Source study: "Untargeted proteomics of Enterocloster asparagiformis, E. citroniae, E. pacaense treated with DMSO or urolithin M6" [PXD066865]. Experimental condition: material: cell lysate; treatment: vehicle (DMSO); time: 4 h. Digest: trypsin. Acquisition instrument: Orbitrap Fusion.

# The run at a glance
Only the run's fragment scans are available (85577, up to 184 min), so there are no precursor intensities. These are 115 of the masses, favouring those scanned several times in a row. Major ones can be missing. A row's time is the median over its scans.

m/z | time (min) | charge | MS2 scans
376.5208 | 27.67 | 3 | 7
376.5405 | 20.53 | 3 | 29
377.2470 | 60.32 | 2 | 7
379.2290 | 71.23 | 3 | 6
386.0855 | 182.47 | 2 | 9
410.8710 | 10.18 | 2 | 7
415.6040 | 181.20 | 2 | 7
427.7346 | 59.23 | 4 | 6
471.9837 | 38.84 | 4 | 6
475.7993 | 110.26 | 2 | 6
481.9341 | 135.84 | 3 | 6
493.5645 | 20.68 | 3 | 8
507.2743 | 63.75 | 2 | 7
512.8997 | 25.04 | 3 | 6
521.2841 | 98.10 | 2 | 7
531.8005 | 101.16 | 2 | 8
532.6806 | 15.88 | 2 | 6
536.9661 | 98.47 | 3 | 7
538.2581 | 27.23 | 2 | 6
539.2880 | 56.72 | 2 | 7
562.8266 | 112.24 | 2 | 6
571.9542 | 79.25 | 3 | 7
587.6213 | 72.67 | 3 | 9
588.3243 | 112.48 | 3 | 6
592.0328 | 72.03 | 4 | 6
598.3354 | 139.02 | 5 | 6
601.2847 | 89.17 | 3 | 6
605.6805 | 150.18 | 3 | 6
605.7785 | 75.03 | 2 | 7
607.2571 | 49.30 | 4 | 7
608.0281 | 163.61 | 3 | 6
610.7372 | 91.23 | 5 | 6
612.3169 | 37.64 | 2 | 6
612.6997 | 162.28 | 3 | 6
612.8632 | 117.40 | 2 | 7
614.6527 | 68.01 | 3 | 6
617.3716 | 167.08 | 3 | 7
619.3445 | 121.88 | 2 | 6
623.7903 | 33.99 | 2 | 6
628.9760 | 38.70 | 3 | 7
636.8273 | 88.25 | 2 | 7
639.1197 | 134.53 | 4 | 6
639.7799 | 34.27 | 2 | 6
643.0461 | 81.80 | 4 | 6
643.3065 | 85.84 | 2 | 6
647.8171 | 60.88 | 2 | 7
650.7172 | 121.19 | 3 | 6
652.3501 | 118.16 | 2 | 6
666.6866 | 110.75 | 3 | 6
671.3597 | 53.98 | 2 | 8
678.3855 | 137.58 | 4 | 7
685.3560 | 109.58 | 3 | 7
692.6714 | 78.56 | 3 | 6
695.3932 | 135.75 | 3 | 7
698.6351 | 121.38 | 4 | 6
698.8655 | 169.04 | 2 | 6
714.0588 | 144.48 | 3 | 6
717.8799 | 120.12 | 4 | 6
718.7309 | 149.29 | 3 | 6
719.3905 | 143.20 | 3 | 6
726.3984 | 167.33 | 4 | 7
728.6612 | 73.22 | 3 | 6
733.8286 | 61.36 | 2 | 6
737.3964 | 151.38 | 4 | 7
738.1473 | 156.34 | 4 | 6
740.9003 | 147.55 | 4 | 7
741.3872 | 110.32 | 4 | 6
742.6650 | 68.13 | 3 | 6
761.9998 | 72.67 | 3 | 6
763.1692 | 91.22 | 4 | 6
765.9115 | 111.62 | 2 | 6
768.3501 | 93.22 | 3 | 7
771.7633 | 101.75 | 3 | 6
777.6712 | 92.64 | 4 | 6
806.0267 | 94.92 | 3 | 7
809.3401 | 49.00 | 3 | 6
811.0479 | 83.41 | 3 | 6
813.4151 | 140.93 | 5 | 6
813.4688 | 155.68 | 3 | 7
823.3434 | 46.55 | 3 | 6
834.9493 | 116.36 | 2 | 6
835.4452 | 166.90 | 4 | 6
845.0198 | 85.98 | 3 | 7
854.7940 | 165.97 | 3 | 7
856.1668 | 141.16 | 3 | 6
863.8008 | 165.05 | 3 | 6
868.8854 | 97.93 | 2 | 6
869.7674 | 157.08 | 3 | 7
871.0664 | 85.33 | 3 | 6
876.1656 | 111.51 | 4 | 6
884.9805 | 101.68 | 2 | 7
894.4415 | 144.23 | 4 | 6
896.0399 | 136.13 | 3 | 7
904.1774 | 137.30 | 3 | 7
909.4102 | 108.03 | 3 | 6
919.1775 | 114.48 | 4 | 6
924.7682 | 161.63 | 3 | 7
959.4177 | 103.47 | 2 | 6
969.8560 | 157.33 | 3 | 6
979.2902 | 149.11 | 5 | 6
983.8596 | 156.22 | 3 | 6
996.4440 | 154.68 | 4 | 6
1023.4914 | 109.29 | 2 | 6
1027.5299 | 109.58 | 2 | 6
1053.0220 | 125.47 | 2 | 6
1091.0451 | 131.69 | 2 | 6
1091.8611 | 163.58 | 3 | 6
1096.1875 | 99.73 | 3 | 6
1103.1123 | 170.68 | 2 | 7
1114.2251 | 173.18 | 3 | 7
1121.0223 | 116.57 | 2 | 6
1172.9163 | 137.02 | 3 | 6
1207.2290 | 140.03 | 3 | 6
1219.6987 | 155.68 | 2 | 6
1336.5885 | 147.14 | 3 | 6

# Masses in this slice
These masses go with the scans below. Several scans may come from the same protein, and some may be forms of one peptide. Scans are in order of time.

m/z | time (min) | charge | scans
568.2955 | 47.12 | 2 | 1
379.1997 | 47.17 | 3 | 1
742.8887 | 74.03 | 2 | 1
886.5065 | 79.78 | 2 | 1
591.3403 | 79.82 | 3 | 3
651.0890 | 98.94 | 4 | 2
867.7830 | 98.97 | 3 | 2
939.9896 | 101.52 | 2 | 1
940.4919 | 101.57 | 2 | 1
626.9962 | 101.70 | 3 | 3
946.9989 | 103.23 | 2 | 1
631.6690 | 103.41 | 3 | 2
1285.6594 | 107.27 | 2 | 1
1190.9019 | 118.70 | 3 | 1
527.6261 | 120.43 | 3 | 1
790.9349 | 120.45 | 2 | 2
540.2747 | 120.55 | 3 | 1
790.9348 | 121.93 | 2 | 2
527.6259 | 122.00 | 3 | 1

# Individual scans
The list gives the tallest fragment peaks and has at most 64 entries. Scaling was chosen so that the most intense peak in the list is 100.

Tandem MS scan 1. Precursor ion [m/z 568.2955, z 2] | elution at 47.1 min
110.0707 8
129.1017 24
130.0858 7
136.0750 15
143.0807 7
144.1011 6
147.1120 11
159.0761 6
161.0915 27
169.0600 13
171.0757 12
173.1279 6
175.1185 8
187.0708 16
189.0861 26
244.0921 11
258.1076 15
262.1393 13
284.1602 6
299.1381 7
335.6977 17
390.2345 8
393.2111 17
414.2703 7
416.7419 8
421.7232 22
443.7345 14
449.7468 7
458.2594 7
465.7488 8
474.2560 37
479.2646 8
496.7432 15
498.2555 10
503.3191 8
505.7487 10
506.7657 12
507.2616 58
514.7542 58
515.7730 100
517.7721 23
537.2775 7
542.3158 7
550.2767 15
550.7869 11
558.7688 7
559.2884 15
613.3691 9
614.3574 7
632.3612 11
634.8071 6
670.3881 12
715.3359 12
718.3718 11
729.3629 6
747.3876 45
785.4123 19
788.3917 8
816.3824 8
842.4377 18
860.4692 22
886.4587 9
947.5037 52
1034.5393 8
Ions assigned:
y1 +K	147.1120
y2 +D	262.1393
y3 +K	390.2345
y4 +L	503.3191
y5 +E	632.3612
y6 +D	747.3876
y7 +L	860.4692
y8 +S	947.5037
y8++	474.2560
y9 +S	1034.5393
y9++	517.7721
b2 +TS	189.0861
y1-H2O	129.1017
y1-NH3	130.0858
b2-H2O	171.0757
b3-H2O	258.1076
a2	161.0915
p-H2O++	559.2884
Ranked matches:
  TSSLDELKDK, probability 99%

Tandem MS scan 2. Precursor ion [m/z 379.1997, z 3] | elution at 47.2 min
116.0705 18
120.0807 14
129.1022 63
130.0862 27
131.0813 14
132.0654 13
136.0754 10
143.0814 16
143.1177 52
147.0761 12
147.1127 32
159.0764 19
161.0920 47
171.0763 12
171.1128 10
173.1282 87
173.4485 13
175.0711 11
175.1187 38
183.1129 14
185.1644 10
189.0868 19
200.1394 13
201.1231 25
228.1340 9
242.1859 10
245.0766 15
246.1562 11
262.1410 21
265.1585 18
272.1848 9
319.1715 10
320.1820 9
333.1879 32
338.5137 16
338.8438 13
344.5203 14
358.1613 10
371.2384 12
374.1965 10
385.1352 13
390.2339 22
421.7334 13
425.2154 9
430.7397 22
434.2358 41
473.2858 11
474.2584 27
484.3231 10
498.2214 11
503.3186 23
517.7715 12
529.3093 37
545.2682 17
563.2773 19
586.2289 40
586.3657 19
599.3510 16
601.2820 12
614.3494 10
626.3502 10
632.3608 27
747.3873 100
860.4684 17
The same neutral mass as scan 1, at another charge and at about the same time. Recurring here: scan 1's y2, y3, y4, y5, y6, y7, y8++ and y9++.
Ions assigned:
y1 +K	147.1127
y2 +D	262.1410
y3 +K	390.2339
y4 +L	503.3186
y5 +E	632.3608
y6 +D	747.3873
y6++	374.1965
y7 +L	860.4684
y7++	430.7397
y8++ +S	474.2584
y9++ +S	517.7715
b2 +TS	189.0868
y1-H2O	129.1022
y1-NH3	130.0862
y5-H2O	614.3494
y7-H2O++	421.7334
b2-H2O	171.0763
a2	161.0920
internal LDE	358.1613
Ranked matches:
  TSSLDELKDK, probability 99%

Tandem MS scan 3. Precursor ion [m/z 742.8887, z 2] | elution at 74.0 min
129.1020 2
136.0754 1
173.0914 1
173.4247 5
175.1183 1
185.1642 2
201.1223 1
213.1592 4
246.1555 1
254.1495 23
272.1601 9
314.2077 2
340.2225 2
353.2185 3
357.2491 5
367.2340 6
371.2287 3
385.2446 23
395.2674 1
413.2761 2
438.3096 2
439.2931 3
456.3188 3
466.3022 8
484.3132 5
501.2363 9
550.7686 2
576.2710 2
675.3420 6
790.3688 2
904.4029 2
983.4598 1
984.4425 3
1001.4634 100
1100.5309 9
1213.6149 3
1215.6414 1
Ions assigned:
y1 +R	175.1183
y2 +A	246.1555
y5 +SNE	576.2710
y6 +V	675.3420
y7 +D	790.3688
y8 +N	904.4029
y9 +P	1001.4634
y9++	501.2363
y10 +V	1100.5309
y10++	550.7686
y11 +L	1213.6149
b2 +AT	173.0914
b3 +V	272.1601
b4 +L	385.2446
b5 +V	484.3132
y9-H2O	983.4598
y9-NH3	984.4425
b3-H2O	254.1495
b4-H2O	367.2340
b5-H2O	466.3022
a4	357.2491
a5	456.3188
internal VL-CO	185.1642
internal TV	201.1223
internal VL	213.1592
internal TVL	314.2077
internal TVLV	413.2761
Ranked matches:
  ATVLVPNDVSNEAR, probability 99%

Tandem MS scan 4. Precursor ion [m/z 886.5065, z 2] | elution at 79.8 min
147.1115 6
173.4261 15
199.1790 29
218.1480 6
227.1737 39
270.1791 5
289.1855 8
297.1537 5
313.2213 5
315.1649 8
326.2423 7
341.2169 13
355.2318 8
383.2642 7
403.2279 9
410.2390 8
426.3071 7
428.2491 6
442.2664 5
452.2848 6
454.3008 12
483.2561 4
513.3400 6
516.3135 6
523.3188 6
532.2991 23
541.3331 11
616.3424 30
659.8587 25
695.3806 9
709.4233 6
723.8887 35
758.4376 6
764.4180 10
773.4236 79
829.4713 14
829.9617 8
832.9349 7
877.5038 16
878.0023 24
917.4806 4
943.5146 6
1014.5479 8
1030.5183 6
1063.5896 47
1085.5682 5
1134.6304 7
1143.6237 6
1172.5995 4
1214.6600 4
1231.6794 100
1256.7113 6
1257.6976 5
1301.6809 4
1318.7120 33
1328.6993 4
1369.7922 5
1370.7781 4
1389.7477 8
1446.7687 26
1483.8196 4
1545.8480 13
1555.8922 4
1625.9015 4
Ions assigned:
y1 +K	147.1115
y2 +A	218.1480
y3 +A	289.1855
y4 +N	403.2279
y5 +L	516.3135
y7 +EI	758.4376
y8 +A	829.4713
y10 +PH	1063.5896
y10++	532.2991
y11 +A	1134.6304
y12 +P	1231.6794
y12++	616.3424
y13 +S	1318.7120
y13++	659.8587
y14 +A	1389.7477
y14++	695.3806
y15 +G	1446.7687
y15++	723.8887
y16 +V	1545.8480
y16++	773.4236
y17++ +I	829.9617
b2 +II	227.1737
b3 +V	326.2423
b4 +G	383.2642
b5 +A	454.3008
b6 +S	541.3331
b8 +PA	709.4233
b12	1143.6237
b13 +I	1256.7113
b14 +L	1369.7922
b15 +N	1483.8196
b17 +AA	1625.9015
y12-NH3	1214.6600
y13-NH3	1301.6809
y16-H2O++	764.4180
b6-H2O	523.3188
a2	199.1790
a5	426.3071
a6	513.3400
p-H2O++	877.5038
p-NH3++	878.0023
internal IVG	270.1791
internal VGAS	315.1649
internal ILN	341.2169
Ranked matches:
  IIVGASPAPHAEILNAAK, probability 99%

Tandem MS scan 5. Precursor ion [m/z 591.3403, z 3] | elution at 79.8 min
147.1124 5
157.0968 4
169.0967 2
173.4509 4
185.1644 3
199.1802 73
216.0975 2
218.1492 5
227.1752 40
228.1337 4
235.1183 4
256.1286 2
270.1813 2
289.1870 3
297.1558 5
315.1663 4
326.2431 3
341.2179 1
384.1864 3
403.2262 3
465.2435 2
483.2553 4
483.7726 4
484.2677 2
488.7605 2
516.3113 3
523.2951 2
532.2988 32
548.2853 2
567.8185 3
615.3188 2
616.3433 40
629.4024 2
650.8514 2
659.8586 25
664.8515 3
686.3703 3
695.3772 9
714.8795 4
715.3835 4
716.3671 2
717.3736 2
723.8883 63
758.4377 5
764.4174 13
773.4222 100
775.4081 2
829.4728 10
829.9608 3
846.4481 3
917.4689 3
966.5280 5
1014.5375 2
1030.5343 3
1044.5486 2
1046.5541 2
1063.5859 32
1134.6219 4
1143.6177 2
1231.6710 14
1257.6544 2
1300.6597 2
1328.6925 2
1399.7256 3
Same neutral mass as scan 4, in a different charge state and at about the same time. Shared peaks include scan 4's y11, y12, y12++, y13++, y14++, y15++, y16++ and y17++.
Ions assigned:
y1 +K	147.1124
y2 +A	218.1492
y3 +A	289.1870
y4 +N	403.2262
y5 +L	516.3113
y6 +I	629.4024
y7 +E	758.4377
y8 +A	829.4728
y9 +H	966.5280
y9++	483.7726
y10 +P	1063.5859
y10++	532.2988
y11 +A	1134.6219
y11++	567.8185
y12 +P	1231.6710
y12++	616.3433
y13++ +S	659.8586
y14++ +A	695.3772
y15++ +G	723.8883
y16++ +V	773.4222
y17++ +I	829.9608
b2 +II	227.1752
b3 +V	326.2431
b12	1143.6177
y10-NH3	1046.5541
y10-H2O++	523.2951
y13-H2O++	650.8514
y14-H2O++	686.3703
y15-H2O++	714.8795
y15-NH3++	715.3835
y16-H2O++	764.4174
a2	199.1802
internal VG	157.0968
internal PA	169.0967
internal GAS	216.0975
internal LN	228.1337
internal PH	235.1183
internal ASP	256.1286
internal IVG	270.1813
internal VGAS	315.1663
internal ILN	341.2179
internal PHAEI	548.2853
Ranked matches:
  IIVGASPAPHAEILNAAK, probability 99%

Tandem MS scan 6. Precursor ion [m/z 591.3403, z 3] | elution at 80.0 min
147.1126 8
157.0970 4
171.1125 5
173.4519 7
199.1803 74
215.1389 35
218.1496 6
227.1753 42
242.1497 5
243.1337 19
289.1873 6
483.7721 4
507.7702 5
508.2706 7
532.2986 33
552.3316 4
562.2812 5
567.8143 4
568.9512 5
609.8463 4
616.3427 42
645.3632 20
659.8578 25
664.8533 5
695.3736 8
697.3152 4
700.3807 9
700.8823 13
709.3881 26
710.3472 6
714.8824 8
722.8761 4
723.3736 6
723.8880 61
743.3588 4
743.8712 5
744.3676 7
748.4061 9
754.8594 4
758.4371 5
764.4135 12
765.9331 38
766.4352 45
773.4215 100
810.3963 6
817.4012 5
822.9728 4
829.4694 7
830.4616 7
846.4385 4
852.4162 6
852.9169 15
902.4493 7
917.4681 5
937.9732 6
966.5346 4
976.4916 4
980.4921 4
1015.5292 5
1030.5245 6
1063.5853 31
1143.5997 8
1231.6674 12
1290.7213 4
Same precursor as scan 5 and at about the same time. The peaks in common include that scan's y10++, y11++, y12, y12++, y13++, y14++, y15++ and y16++.
Ions assigned:
y1 +K	147.1126
y2 +A	218.1496
y3 +A	289.1873
y7	758.4371
y8 +A	829.4694
y9 +H	966.5346
y9++	483.7721
y10 +P	1063.5853
y10++	532.2986
y11++ +A	567.8143
y12 +P	1231.6674
y12++	616.3427
y13++ +S	659.8578
y14++ +A	695.3736
y15++ +G	723.8880
y16++ +V	773.4215
b2 +II	227.1753
b12	1143.5997
y15-H2O++	714.8824
y16-H2O++	764.4135
a2	199.1803
internal VG	157.0970
internal EI-CO	215.1389
internal EI	243.1337
Ranked matches:
  IIVGASPAPHAEILNAAK, probability 99%

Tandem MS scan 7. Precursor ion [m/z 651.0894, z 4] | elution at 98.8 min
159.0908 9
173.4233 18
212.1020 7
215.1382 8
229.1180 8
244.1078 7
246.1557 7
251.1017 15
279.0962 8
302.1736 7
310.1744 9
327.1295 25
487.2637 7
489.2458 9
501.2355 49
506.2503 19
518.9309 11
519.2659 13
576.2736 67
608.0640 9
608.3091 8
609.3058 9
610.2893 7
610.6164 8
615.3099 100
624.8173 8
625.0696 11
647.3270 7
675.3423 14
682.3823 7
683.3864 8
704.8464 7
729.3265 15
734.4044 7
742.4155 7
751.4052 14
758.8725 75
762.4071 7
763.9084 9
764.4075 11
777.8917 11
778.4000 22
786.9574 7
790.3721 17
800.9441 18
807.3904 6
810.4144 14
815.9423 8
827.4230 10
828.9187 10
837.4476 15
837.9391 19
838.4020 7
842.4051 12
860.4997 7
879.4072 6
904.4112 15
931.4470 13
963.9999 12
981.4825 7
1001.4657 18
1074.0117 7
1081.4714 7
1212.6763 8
Against scan 3, the neutral mass is about 1116.57 Da heavier. The peaks in common include scan 3's y2, y5, y6, y7, y8, y9 and y9++.
Ions assigned:
y2 +AR	246.1557
y4 +NE	489.2458
y5 +S	576.2736
y6 +V	675.3423
y7 +D	790.3721
y8 +N	904.4112
y9 +P	1001.4657
y9++	501.2355
b14++	751.4052
b15++ +V	800.9441
b18++ +PND	963.9999
internal PND	327.1295
Ranked matches:
  TSSLDELKDKATVLVPNDVSNEAR, probability 90%

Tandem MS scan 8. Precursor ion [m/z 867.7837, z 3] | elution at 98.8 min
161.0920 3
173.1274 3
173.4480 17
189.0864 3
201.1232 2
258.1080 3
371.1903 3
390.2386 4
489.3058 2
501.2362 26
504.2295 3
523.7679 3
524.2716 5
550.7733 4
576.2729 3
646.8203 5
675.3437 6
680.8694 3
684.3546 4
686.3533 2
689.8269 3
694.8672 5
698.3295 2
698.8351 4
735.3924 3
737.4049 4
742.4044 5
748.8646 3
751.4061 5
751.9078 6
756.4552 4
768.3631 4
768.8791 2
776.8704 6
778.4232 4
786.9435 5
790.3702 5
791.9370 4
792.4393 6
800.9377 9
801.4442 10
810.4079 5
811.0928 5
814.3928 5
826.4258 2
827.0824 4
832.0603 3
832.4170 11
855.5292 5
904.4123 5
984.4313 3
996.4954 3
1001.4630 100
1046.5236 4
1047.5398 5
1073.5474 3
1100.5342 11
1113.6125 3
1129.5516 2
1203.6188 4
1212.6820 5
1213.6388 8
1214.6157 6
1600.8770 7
Same neutral mass as scan 7, in a different charge state and at about the same time. The peaks in common include that scan's b14++, b15++, y5, y6, y7, y8, y9 and y9++.
Ions assigned:
y5	576.2729
y6 +V	675.3437
y7 +D	790.3702
y8 +N	904.4123
y9 +P	1001.4630
y9++	501.2362
y10 +V	1100.5342
y10++	550.7733
b2 +TS	189.0864
b5 +SLD	504.2295
b13++	694.8672
b14++ +L	751.4061
b15 +V	1600.8770
b15++	800.9377
y9-NH3	984.4313
b3-H2O	258.1080
b4-H2O	371.1903
b13-NH3++	686.3533
b14-H2O++	742.4044
b15-H2O++	791.9370
b15-NH3++	792.4393
a2	161.0920
internal SL-CO	173.1274
internal SL	201.1232
b14++ iso1	751.9078
b15++ iso1	801.4442
Ranked matches:
  TSSLDELKDKATVLVPNDVSNEAR, probability 90%

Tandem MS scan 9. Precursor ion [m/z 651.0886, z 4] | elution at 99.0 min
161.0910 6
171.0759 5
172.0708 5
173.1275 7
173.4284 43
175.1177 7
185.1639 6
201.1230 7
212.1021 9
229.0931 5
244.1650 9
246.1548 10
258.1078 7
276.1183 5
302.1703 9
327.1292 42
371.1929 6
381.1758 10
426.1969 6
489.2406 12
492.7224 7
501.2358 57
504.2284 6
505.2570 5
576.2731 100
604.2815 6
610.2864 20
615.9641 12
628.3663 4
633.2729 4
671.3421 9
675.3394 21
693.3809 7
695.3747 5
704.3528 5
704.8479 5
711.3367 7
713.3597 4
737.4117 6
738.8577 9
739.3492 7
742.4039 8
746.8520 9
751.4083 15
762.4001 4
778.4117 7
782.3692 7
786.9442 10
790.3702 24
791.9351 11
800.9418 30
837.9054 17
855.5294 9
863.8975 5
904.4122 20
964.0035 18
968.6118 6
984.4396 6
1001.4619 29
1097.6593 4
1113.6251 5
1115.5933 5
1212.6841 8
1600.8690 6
The same precursor as scan 7 and at about the same time. The peaks in common include scan 7's y2, y4, y5, y6, y7, y8, y9 and y9++.
Ions assigned:
y1 +R	175.1177
y2 +A	246.1548
y4 +NE	489.2406
y5 +S	576.2731
y6 +V	675.3394
y7 +D	790.3702
y8 +N	904.4122
y9 +P	1001.4619
y9++	501.2358
b3 +TSS	276.1183
b5 +LD	504.2284
b6 +E	633.2729
b14++	751.4083
b15 +V	1600.8690
b15++	800.9418
b18++ +PND	964.0035
y9-NH3	984.4396
y9-NH3++	492.7224
b2-H2O	171.0759
b3-H2O	258.1078
b4-H2O	371.1929
b14-H2O++	742.4039
b15-H2O++	791.9351
a2	161.0910
internal SL-CO	173.1275
internal SL	201.1230
internal PN	212.1021
internal PND	327.1292
internal VPND	426.1969
Ranked matches:
  TSSLDELKDKATVLVPNDVSNEAR, probability 99%

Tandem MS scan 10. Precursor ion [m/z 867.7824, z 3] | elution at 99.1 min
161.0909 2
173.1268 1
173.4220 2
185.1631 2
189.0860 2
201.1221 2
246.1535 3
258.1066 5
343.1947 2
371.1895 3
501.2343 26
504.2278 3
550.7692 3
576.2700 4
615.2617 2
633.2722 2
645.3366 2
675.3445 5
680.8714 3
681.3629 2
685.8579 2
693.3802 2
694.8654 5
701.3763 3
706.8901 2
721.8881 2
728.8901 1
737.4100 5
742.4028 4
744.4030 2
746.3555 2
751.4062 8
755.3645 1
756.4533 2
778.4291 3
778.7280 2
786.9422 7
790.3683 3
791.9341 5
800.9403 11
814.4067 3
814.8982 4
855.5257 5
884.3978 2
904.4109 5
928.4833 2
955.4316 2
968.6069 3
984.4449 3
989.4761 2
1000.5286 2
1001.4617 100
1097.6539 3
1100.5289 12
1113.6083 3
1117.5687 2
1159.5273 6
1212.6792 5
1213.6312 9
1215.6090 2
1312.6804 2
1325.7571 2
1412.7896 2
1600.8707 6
Same neutral mass as scan 9, in a different charge state and at about the same time. Shared peaks include that scan's b15++, y2, y5, y6, y7, y8, y9 and y9++.
Ions assigned:
y2 +AR	246.1535
y5 +SNE	576.2700
y6 +V	675.3445
y7 +D	790.3683
y8 +N	904.4109
y9 +P	1001.4617
y9++	501.2343
y10 +V	1100.5289
y10++	550.7692
y12 +VL	1312.6804
y17++	928.4833
b2 +TS	189.0860
b5 +SLD	504.2278
b6 +E	633.2722
b7 +L	746.3555
b9 +KD	989.4761
b10 +K	1117.5687
b12++ +AT	645.3366
b13++ +V	694.8654
b14++ +L	751.4062
b15 +V	1600.8707
b15++	800.9403
y9-NH3	984.4449
b3-H2O	258.1066
b4-H2O	371.1895
b6-H2O	615.2617
b13-H2O++	685.8579
b14-H2O++	742.4028
b15-H2O++	791.9341
a2	161.0909
internal SL-CO	173.1268
internal SL	201.1221
Ranked matches:
  TSSLDELKDKATVLVPNDVSNEAR, probability 99%

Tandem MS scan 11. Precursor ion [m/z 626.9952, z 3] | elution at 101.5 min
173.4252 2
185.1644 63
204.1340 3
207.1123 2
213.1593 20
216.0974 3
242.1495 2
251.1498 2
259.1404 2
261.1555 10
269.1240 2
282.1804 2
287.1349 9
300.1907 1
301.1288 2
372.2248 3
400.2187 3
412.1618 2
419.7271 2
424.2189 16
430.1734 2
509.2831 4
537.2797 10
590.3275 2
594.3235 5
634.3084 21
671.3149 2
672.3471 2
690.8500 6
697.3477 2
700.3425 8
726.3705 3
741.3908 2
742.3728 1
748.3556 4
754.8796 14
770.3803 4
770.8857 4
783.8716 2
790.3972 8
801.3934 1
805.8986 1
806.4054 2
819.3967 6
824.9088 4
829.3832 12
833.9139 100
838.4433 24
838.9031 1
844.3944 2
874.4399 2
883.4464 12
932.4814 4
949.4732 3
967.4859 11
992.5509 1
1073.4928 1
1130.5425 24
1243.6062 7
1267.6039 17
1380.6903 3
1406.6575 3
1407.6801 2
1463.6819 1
Ions assigned:
y2 +GK	204.1340
y3 +G	261.1555
y4 +Y	424.2189
y6 +GI	594.3235
y7 +F	741.3908
y8 +P	838.4433
y8++	419.7271
y9 +E	967.4859
y10 +Y	1130.5425
y11 +H	1267.6039
y11++	634.3084
y12 +I	1380.6903
y12++	690.8500
y13++ +A	726.3705
y14++ +G	754.8796
y15++ +A	790.3972
y16++ +S	833.9139
y17++ +V	883.4464
b2 +LV	213.1593
b3 +S	300.1907
y9-H2O	949.4732
y16-H2O++	824.9088
y17-H2O++	874.4399
b3-H2O	282.1804
a2	185.1644
internal SAG	216.0974
internal GAI	242.1495
internal IH	251.1498
internal SAGA	287.1349
internal HY	301.1288
internal HYE-H2O	412.1618
internal HYE	430.1734
Ranked matches:
  LVSAGAIHYEPFGIYGGK, probability 99%

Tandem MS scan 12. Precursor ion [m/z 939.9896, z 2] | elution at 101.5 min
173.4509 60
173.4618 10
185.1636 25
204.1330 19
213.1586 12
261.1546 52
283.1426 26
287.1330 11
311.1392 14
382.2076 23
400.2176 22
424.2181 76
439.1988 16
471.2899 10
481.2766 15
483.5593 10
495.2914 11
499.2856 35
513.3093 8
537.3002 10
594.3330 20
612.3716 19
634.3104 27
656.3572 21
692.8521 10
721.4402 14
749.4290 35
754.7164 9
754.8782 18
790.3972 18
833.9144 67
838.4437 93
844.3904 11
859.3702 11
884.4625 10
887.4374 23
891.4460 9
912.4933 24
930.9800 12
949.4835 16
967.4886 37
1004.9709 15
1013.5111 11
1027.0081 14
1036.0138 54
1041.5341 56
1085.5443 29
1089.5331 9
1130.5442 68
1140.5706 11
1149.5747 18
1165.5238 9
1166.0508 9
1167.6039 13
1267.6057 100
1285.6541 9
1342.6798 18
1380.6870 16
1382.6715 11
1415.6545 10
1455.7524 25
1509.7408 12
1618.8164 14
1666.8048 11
Same neutral mass as scan 11, in a different charge state and at about the same time. The peaks in common include scan 11's y9, y10, y11, y11++, y12, y14++, y15++ and y16++.
Ions assigned:
y2 +GK	204.1330
y3 +G	261.1546
y4 +Y	424.2181
y5 +I	537.3002
y6 +G	594.3330
y8 +PF	838.4437
y9 +E	967.4886
y10 +Y	1130.5442
y11 +H	1267.6057
y11++	634.3104
y12 +I	1380.6870
y14++ +GA	754.8782
y15++ +A	790.3972
y16 +S	1666.8048
y16++	833.9144
b2 +LV	213.1586
b6	499.2856
b7 +I	612.3716
b8 +H	749.4290
b9 +Y	912.4933
b10 +E	1041.5341
b12 +PF	1285.6541
b13 +G	1342.6798
b14 +I	1455.7524
b15 +Y	1618.8164
y9-H2O	949.4835
b6-H2O	481.2766
a2	185.1636
a6	471.2899
p-H2O++	930.9800
internal SAGA	287.1330
Ranked matches:
  LVSAGAIHYEPFGIYGGK, probability 99%

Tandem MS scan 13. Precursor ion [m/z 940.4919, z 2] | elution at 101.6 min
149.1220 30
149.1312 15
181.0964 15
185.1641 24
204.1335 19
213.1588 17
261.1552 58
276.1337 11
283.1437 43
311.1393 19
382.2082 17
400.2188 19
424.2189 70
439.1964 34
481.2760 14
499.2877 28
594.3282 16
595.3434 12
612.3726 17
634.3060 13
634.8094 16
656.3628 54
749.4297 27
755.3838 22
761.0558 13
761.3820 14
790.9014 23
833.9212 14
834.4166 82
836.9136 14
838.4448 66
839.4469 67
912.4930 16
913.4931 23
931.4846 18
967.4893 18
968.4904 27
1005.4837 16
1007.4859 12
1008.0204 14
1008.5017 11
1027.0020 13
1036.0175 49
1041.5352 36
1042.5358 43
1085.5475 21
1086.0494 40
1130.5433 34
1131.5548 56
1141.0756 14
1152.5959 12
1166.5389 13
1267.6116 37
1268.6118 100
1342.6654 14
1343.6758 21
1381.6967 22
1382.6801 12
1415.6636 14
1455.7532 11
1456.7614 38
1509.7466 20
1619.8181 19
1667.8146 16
Ions assigned:
y2 +GK	204.1335
y3 +G	261.1552
y4 +Y	424.2189
y6 +GI	594.3282
y8 +PF	838.4448
y9 +E	967.4893
y10 +Y	1130.5433
y11 +H	1267.6116
y11++	634.3060
y16++	833.9212
b2 +LV	213.1588
b6	499.2877
b7 +I	612.3726
b8 +H	749.4297
b9 +Y	912.4930
b10 +E	1041.5352
b13 +PFG	1342.6654
b14 +I	1455.7532
b6-H2O	481.2760
a2	185.1641
p-NH3++	931.4846
y11++ iso1	634.8094
y16++ iso1	834.4166
y8 iso1	839.4469
b9 iso1	913.4931
y9 iso1	968.4904
b10 iso1	1042.5358
y10 iso1	1131.5548
y11 iso1	1268.6118
b13 iso1	1343.6758
b14 iso1	1456.7614
Ranked matches:
  LVSAGAIHYEPFGIYGGK with an M+1 precursor, probability 99%

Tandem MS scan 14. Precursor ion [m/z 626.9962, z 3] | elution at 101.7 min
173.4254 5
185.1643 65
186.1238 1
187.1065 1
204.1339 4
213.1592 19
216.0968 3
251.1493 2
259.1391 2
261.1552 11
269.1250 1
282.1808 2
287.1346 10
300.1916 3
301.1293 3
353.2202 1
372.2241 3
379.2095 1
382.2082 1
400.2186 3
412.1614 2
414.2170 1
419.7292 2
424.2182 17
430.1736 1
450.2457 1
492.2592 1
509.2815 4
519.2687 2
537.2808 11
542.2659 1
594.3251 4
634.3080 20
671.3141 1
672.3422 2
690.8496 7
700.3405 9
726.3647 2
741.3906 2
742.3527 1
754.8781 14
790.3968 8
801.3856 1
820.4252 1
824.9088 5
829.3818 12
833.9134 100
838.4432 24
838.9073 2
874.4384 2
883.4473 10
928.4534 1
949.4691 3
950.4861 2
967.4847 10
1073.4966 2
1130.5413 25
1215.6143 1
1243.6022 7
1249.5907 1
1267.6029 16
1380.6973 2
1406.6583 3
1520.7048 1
Same neutral mass as scan 12, at another charge and at about the same time. Shared peaks include scan 12's y9, y10, y11, y11++, y12, y14++, y15++ and y16++.
Ions assigned:
y2 +GK	204.1339
y3 +G	261.1552
y4 +Y	424.2182
y6 +GI	594.3251
y7 +F	741.3906
y8 +P	838.4432
y8++	419.7292
y9 +E	967.4847
y10 +Y	1130.5413
y11 +H	1267.6029
y11++	634.3080
y12 +I	1380.6973
y12++	690.8496
y13++ +A	726.3647
y14++ +G	754.8781
y15++ +A	790.3968
y16++ +S	833.9134
y17++ +V	883.4473
b2 +LV	213.1592
b3 +S	300.1916
y2-H2O	186.1238
y2-NH3	187.1065
y9-H2O	949.4691
y11-H2O	1249.5907
y16-H2O++	824.9088
y17-H2O++	874.4384
b3-H2O	282.1808
b4-H2O	353.2202
a2	185.1643
internal SAG	216.0968
internal IH	251.1493
internal SAGA	287.1346
internal HY	301.1293
internal GAIH	379.2095
internal HYE-H2O	412.1614
internal HYE	430.1736
Ranked matches:
  LVSAGAIHYEPFGIYGGK, probability 99%

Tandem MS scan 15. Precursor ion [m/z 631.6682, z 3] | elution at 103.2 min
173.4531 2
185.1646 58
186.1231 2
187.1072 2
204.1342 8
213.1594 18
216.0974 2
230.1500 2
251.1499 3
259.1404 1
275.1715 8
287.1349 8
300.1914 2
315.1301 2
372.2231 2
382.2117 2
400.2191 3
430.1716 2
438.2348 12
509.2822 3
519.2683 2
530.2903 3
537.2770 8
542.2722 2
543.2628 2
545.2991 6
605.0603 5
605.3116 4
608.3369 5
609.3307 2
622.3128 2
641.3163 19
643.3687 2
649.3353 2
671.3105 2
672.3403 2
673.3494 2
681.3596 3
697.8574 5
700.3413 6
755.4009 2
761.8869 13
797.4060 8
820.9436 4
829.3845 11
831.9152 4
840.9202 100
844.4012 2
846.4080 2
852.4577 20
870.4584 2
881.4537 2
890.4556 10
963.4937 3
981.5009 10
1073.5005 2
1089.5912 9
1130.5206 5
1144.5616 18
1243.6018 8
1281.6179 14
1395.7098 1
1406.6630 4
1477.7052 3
Ions assigned:
y2 +GK	204.1342
y3 +A	275.1715
y4 +Y	438.2348
y6 +GI	608.3369
y7 +F	755.4009
y8 +P	852.4577
y9 +E	981.5009
y10 +Y	1144.5616
y11 +H	1281.6179
y11++	641.3163
y12++ +I	697.8574
y14++ +GA	761.8869
y15++ +A	797.4060
y16++ +S	840.9202
y17++ +V	890.4556
b2 +LV	213.1594
b3 +S	300.1914
y2-H2O	186.1231
y2-NH3	187.1072
y9-H2O	963.4937
y16-H2O++	831.9152
y17-H2O++	881.4537
a2	185.1646
internal SAG	216.0974
internal IH	251.1499
internal SAGA	287.1349
internal HYE	430.1716
internal PFGIYA	649.3353
Ranked matches:
  LVSAGAIHYEPFGIYAGK, probability 99%

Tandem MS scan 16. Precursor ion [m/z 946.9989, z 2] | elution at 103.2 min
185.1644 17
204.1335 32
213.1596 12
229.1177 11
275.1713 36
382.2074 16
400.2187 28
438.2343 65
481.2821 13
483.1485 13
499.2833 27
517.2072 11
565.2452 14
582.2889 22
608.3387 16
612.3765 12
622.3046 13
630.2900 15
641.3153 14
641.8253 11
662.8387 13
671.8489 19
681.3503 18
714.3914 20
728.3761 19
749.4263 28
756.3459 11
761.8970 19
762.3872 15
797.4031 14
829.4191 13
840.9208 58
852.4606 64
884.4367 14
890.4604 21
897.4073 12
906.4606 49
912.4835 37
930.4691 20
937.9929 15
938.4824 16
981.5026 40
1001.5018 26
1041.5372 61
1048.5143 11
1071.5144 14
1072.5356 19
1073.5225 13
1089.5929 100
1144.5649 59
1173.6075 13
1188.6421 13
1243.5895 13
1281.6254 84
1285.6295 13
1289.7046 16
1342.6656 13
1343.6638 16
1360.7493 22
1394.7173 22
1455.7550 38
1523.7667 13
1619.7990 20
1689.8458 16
Same neutral mass as scan 15, in a different charge state and at about the same time. Shared peaks include that scan's y9, y10, y11, y11++, y14++, y15++, y16++ and y17++.
Ions assigned:
y2 +GK	204.1335
y3 +A	275.1713
y4 +Y	438.2343
y6 +GI	608.3387
y8 +PF	852.4606
y9 +E	981.5026
y10 +Y	1144.5649
y11 +H	1281.6254
y11++	641.3153
y12 +I	1394.7173
y14++ +GA	761.8970
y15++ +A	797.4031
y16++ +S	840.9208
y17++ +V	890.4604
b2 +LV	213.1596
b6	499.2833
b7 +I	612.3765
b8 +H	749.4263
b9 +Y	912.4835
b10 +E	1041.5372
b13 +PFG	1342.6656
b13++	671.8489
b14 +I	1455.7550
b14++	728.3761
b16 +YA	1689.8458
b6-H2O	481.2821
b13-H2O++	662.8387
a2	185.1644
p-H2O++	937.9929
p-NH3++	938.4824
b13 iso1	1343.6638
Ranked matches:
  LVSAGAIHYEPFGIYAGK, probability 99%

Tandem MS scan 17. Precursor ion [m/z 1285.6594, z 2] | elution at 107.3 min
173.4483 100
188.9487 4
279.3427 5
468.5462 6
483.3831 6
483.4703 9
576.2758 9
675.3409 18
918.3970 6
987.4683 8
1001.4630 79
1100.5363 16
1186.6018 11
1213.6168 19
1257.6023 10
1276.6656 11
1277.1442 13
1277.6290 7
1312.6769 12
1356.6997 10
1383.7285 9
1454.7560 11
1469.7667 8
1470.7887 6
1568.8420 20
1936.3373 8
Ions assigned:
y5	576.2758
y6 +V	675.3409
y9 +PND	1001.4630
y10 +V	1100.5363
y11 +L	1213.6168
y12 +V	1312.6769
y13 +A	1383.7285
y14 +A	1454.7560
b9	987.4683
b11 +KA	1186.6018
b13 +AV	1356.6997
b14 +L	1469.7667
b15 +V	1568.8420
p-NH3++	1276.6656
Ranked matches:
  VSSLDELQDKAAVLVPNDVSNEAR with an M+1 precursor, probability 90%

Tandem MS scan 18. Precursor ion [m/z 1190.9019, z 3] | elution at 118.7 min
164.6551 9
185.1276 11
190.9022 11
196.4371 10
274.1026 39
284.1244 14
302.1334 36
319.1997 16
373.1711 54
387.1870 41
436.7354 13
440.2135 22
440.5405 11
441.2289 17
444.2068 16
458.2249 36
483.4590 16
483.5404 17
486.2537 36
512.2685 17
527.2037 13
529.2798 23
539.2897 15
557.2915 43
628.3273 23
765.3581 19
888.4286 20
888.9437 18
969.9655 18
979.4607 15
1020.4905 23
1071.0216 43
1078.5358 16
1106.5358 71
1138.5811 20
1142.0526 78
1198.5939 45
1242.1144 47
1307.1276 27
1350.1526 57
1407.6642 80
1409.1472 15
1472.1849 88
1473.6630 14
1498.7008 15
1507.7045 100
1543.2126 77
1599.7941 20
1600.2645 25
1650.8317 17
Ions assigned:
y3 +ATK	319.1997
y7	765.3581
y17++	888.4286
y18++ +Y	969.9655
y19++ +T	1020.4905
y20++ +T	1071.0216
y21++ +A	1106.5358
y22++ +A	1142.0526
y23++ +L	1198.5939
y24++ +S	1242.1144
y26++ +SE	1350.1526
y27++ +D	1407.6642
y28++ +E	1472.1849
y29++ +A	1507.7045
y30++ +A	1543.2126
b3 +VSD	302.1334
b4 +A	373.1711
b5 +L	486.2537
b6 +A	557.2915
b7 +A	628.3273
y29-H2O++	1498.7008
b3-H2O	284.1244
internal AL	185.1276
internal SDA	274.1026
internal SDAL	387.1870
Ranked matches:
  VSDALAAEDSESLAATTYGNIVAVREGDETTDATK, probability 99%

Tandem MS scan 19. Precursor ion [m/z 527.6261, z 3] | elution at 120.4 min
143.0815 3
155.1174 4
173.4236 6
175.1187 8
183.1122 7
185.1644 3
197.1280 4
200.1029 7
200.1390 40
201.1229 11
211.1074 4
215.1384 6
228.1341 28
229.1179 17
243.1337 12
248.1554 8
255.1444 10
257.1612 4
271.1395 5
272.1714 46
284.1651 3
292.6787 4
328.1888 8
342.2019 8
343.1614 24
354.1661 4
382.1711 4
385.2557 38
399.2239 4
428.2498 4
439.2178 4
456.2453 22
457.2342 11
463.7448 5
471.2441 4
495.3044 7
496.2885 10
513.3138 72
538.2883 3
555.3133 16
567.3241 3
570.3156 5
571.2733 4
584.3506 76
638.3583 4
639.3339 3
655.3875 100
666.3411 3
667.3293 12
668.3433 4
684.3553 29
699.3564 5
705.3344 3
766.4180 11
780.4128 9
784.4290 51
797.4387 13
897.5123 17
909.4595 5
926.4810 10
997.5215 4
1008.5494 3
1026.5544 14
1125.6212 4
Ions assigned:
y1 +R	175.1187
y2 +P	272.1714
y3 +L	385.2557
y4 +Q	513.3138
y4++	257.1612
y5 +A	584.3506
y5++	292.6787
y6 +A	655.3875
y7 +E	784.4290
y8 +L	897.5123
y9 +E	1026.5544
y10 +V	1125.6212
b2 +NL	228.1341
b3 +D	343.1614
b4 +I	456.2453
b5 +V	555.3133
b6 +E	684.3553
b7 +L	797.4387
b8 +E	926.4810
b9 +A	997.5215
y2-NH3	255.1444
y4-H2O	495.3044
y4-NH3	496.2885
y5-NH3	567.3241
y5-NH3++	284.1651
y6-NH3	638.3583
y7-H2O	766.4180
y9-H2O	1008.5494
b2-NH3	211.1074
b4-NH3	439.2178
b5-NH3	538.2883
b6-H2O	666.3411
b6-NH3	667.3293
b7-NH3	780.4128
b8-NH3	909.4595
a2	200.1390
a4	428.2498
internal AA	143.0815
internal AQ	200.1029
internal LD-CO	201.1229
internal EL-CO	215.1384
internal LD	229.1179
internal EL	243.1337
internal AAQ	271.1395
internal DIV	328.1888
internal LDI	342.2019
internal VELE	471.2441
Ranked matches:
  NLDIVELEAAQLPR, probability 50%
  NLDIVELEAAQIPR, probability 50%
The sequence fits with Ile and with Leu.

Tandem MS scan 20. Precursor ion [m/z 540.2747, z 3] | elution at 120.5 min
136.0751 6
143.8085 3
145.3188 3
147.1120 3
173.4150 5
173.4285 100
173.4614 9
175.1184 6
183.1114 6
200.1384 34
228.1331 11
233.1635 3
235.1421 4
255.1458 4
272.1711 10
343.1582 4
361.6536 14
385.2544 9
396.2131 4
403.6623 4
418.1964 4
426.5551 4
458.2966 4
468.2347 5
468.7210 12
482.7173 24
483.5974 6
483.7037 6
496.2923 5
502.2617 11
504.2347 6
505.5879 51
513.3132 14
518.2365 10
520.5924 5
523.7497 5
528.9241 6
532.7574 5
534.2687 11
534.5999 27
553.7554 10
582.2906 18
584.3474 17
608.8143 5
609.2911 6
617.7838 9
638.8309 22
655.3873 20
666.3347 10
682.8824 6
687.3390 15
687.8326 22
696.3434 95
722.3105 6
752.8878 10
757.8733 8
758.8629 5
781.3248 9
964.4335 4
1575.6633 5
Ions assigned:
y1 +R	175.1184
y2 +P	272.1711
y3 +I	385.2544
y4 +Q	513.3132
y5 +A	584.3474
y6 +A	655.3873
y9++ +E[+37.9469]LE	532.7574
y10++ +V	582.2906
y11++ +I	638.8309
y12++ +D	696.3434
y13++ +L	752.8878
y13+++	502.2617
b2 +NL	228.1331
b3 +D	343.1582
b6 +IVE[+37.9469]	722.3105
b8 +LE	964.4335
y2-NH3	255.1458
y4-NH3	496.2923
y9-H2O++	523.7497
y12-H2O++	687.3390
y12-NH3++	687.8326
a2	200.1384
p-H2O+++	534.2687
p-NH3+++	534.5999
Ranked matches:
  NLDIVELEAAQIPR plus a calcium ion in place of two protons (+37.947 Da), site not determined, probability 65%
  NLDIVELEAAQLPR and a calcium ion in place of two protons (+37.947 Da), position not fixed by the fragments, probability 20%
The sequence fits with Ile and with Leu.

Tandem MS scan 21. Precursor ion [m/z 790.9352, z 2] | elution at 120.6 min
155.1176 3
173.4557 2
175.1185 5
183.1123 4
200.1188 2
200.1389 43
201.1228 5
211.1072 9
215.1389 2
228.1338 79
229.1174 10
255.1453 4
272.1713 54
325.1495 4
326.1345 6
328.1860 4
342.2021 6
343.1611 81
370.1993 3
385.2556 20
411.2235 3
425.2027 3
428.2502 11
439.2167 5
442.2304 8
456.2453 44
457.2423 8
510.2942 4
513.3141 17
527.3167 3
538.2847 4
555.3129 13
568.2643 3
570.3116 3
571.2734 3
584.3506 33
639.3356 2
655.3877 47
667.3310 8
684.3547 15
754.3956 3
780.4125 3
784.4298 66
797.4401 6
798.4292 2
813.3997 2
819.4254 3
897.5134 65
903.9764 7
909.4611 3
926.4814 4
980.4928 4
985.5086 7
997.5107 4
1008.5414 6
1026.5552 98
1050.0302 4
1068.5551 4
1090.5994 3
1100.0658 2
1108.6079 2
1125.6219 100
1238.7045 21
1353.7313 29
Ions assigned:
y1 +R	175.1185
y2 +P	272.1713
y3 +L	385.2556
y4 +Q	513.3141
y5 +A	584.3506
y6 +A	655.3877
y7 +E	784.4298
y8 +L	897.5134
y9 +E	1026.5552
y10 +V	1125.6219
y11 +I	1238.7045
y12 +D	1353.7313
b2 +NL	228.1338
b3 +D	343.1611
b4 +I	456.2453
b5 +V	555.3129
b6 +E	684.3547
b7 +L	797.4401
b8 +E	926.4814
b9 +A	997.5107
b10 +A	1068.5551
y2-NH3	255.1453
y9-H2O	1008.5414
y10-NH3	1108.6079
b2-NH3	211.1072
b3-H2O	325.1495
b3-NH3	326.1345
b4-NH3	439.2167
b5-NH3	538.2847
b6-NH3	667.3310
b7-NH3	780.4125
b8-NH3	909.4611
b9-NH3	980.4928
a2	200.1389
a4	428.2502
a5	527.3167
internal LD-CO	201.1228
internal LD	229.1174
internal DIV	328.1860
internal LDI	342.2021
Ranked matches:
  NLDIVELEAAQLPR, probability 50%
  NLDIVELEAAQIPR, probability 50%
The sequence fits with Ile and with Leu.

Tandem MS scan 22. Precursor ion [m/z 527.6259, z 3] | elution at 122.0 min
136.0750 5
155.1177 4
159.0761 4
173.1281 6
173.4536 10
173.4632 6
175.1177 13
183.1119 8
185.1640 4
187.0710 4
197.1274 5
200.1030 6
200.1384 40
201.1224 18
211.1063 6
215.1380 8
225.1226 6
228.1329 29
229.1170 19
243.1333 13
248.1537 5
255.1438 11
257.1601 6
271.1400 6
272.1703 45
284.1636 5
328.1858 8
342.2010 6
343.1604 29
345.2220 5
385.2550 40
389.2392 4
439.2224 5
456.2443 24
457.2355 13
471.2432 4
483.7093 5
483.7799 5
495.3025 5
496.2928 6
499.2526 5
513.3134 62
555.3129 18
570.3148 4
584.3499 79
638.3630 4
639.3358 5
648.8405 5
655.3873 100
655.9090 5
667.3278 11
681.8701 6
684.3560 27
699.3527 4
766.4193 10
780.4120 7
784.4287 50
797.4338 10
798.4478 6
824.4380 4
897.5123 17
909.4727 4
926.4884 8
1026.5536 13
Ions assigned:
y1 +R	175.1177
y2 +P	272.1703
y3 +L	385.2550
y4 +Q	513.3134
y4++	257.1601
y5 +A	584.3499
y6 +A	655.3873
y7 +E	784.4287
y8 +L	897.5123
y9 +E	1026.5536
b2 +NL	228.1329
b3 +D	343.1604
b4 +I	456.2443
b5 +V	555.3129
b6 +E	684.3560
b7 +L	797.4338
b8 +E	926.4884
y2-NH3	255.1438
y4-H2O	495.3025
y5-NH3++	284.1636
y6-NH3	638.3630
y7-H2O	766.4193
b2-NH3	211.1063
b4-NH3	439.2224
b6-NH3	667.3278
b7-NH3	780.4120
a2	200.1384
internal AQ	200.1030
internal LD-CO	201.1224
internal EL-CO	215.1380
internal EL-H2O	225.1226
internal LD	229.1170
internal EL	243.1333
internal AAQ	271.1400
internal DIV	328.1858
internal LDI	342.2010
internal VELE	471.2432
Ranked matches:
  NLDIVELEAAQLPR, probability 50%
  NLDIVELEAAQIPR, probability 50%
The sequence fits with Ile and with Leu.

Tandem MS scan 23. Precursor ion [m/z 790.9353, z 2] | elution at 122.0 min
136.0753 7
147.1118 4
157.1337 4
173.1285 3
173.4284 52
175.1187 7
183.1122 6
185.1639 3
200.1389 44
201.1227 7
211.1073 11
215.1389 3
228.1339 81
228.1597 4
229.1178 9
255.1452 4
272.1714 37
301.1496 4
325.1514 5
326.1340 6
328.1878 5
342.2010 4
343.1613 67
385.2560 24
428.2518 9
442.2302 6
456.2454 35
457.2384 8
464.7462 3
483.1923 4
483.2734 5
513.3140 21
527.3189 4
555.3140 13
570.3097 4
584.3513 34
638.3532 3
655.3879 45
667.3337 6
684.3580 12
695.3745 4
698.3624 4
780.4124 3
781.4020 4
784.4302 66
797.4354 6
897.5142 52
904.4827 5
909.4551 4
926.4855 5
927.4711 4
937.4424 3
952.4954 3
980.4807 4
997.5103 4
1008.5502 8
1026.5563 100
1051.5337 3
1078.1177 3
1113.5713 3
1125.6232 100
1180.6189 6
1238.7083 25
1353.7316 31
Ions assigned:
y1 +R	175.1187
y2 +P	272.1714
y3 +L	385.2560
y4 +Q	513.3140
y5 +A	584.3513
y6 +A	655.3879
y7 +E	784.4302
y8 +L	897.5142
y9 +E	1026.5563
y10 +V	1125.6232
y11 +I	1238.7083
y12 +D	1353.7316
b2 +NL	228.1339
b3 +D	343.1613
b4 +I	456.2454
b5 +V	555.3140
b6 +E	684.3580
b7 +L	797.4354
b8 +E	926.4855
b9 +A	997.5103
y2-NH3	255.1452
y9-H2O	1008.5502
b2-NH3	211.1073
b3-H2O	325.1514
b3-NH3	326.1340
b6-NH3	667.3337
b7-NH3	780.4124
b8-NH3	909.4551
b10-NH3	1051.5337
a2	200.1389
a4	428.2518
a5	527.3189
internal LD-CO	201.1227
internal LD	229.1178
internal DIV	328.1878
internal LDI	342.2010
Ranked matches:
  NLDIVELEAAQLPR, probability 50%
  NLDIVELEAAQIPR, probability 50%
The sequence fits with Ile and with Leu.

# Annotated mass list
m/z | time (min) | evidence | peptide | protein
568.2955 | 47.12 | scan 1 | TSSLDELKDK | a variant or close relative of MetQ/NlpA family ABC transporter substrate-binding protein (A0ABV1DBB4)
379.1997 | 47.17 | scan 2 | TSSLDELKDK | a variant or close relative of MetQ/NlpA family ABC transporter substrate-binding protein (A0ABV1DBB4)
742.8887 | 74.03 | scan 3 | ATVLVPNDVSNEAR | a variant or close relative of MetQ/NlpA family ABC transporter substrate-binding protein (A0ABV1DBB4)
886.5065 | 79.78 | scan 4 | IIVGASPAPHAEILNAAK | MetQ/NlpA family ABC transporter substrate-binding protein (A0ABV1DBB4)
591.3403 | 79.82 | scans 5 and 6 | IIVGASPAPHAEILNAAK | MetQ/NlpA family ABC transporter substrate-binding protein (A0ABV1DBB4)
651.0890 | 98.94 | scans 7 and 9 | TSSLDELKDKATVLVPNDVSNEAR | a variant or close relative of MetQ/NlpA family ABC transporter substrate-binding protein (A0ABV1DBB4)
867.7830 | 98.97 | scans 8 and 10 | TSSLDELKDKATVLVPNDVSNEAR | a variant or close relative of MetQ/NlpA family ABC transporter substrate-binding protein (A0ABV1DBB4)
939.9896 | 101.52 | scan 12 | LVSAGAIHYEPFGIYGGK | MetQ/NlpA family ABC transporter substrate-binding protein (A0ABV1DBB4)
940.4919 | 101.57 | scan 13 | LVSAGAIHYEPFGIYGGK with an M+1 precursor | MetQ/NlpA family ABC transporter substrate-binding protein (A0ABV1DBB4)
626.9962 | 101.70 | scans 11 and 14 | LVSAGAIHYEPFGIYGGK | MetQ/NlpA family ABC transporter substrate-binding protein (A0ABV1DBB4)
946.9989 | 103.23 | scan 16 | LVSAGAIHYEPFGIYAGK | a variant or close relative of MetQ/NlpA family ABC transporter substrate-binding protein (A0ABV1DBB4)
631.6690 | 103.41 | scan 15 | LVSAGAIHYEPFGIYAGK | a variant or close relative of MetQ/NlpA family ABC transporter substrate-binding protein (A0ABV1DBB4)
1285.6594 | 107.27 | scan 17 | VSSLDELQDKAAVLVPNDVSNEAR with an M+1 precursor | MetQ/NlpA family ABC transporter substrate-binding protein (A0ABV1DBB4)
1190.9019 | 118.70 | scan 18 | VSDALAAEDSESLAATTYGNIVAVREGDETTDATK | a variant or close relative of MetQ/NlpA family ABC transporter substrate-binding protein (A0ABV1DBB4)
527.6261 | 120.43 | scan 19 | NLDIVELEAAQLPR (I or L uncertain) | a variant or close relative of MetQ/NlpA family ABC transporter substrate-binding protein (A0ABV1DBB4)
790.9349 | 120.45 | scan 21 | NLDIVELEAAQLPR (I or L uncertain) | a variant or close relative of MetQ/NlpA family ABC transporter substrate-binding protein (A0ABV1DBB4)
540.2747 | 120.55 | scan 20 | NLDIVELEAAQIPR, carrying a calcium ion in place of two protons (+37.947 Da) at an undetermined site (I or L uncertain) | a variant or close relative of MetQ/NlpA family ABC transporter substrate-binding protein (A0ABV1DBB4)
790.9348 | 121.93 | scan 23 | NLDIVELEAAQLPR (I or L uncertain) | a variant or close relative of MetQ/NlpA family ABC transporter substrate-binding protein (A0ABV1DBB4)
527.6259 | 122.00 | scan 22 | NLDIVELEAAQLPR (I or L uncertain) | a variant or close relative of MetQ/NlpA family ABC transporter substrate-binding protein (A0ABV1DBB4)

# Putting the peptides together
- Scans 1, 2, 3, 4, 5, 6, 7, 8, 9, 10, 11, 12, 13, 14, 15, 16, 17, 18, 19, 20, 21, 22 and 23: 10 peptides of MetQ/NlpA family ABC transporter substrate-binding protein (WMQ36_22105, A0ABV1DBB4, Enterocloster hominis) or of its close relatives.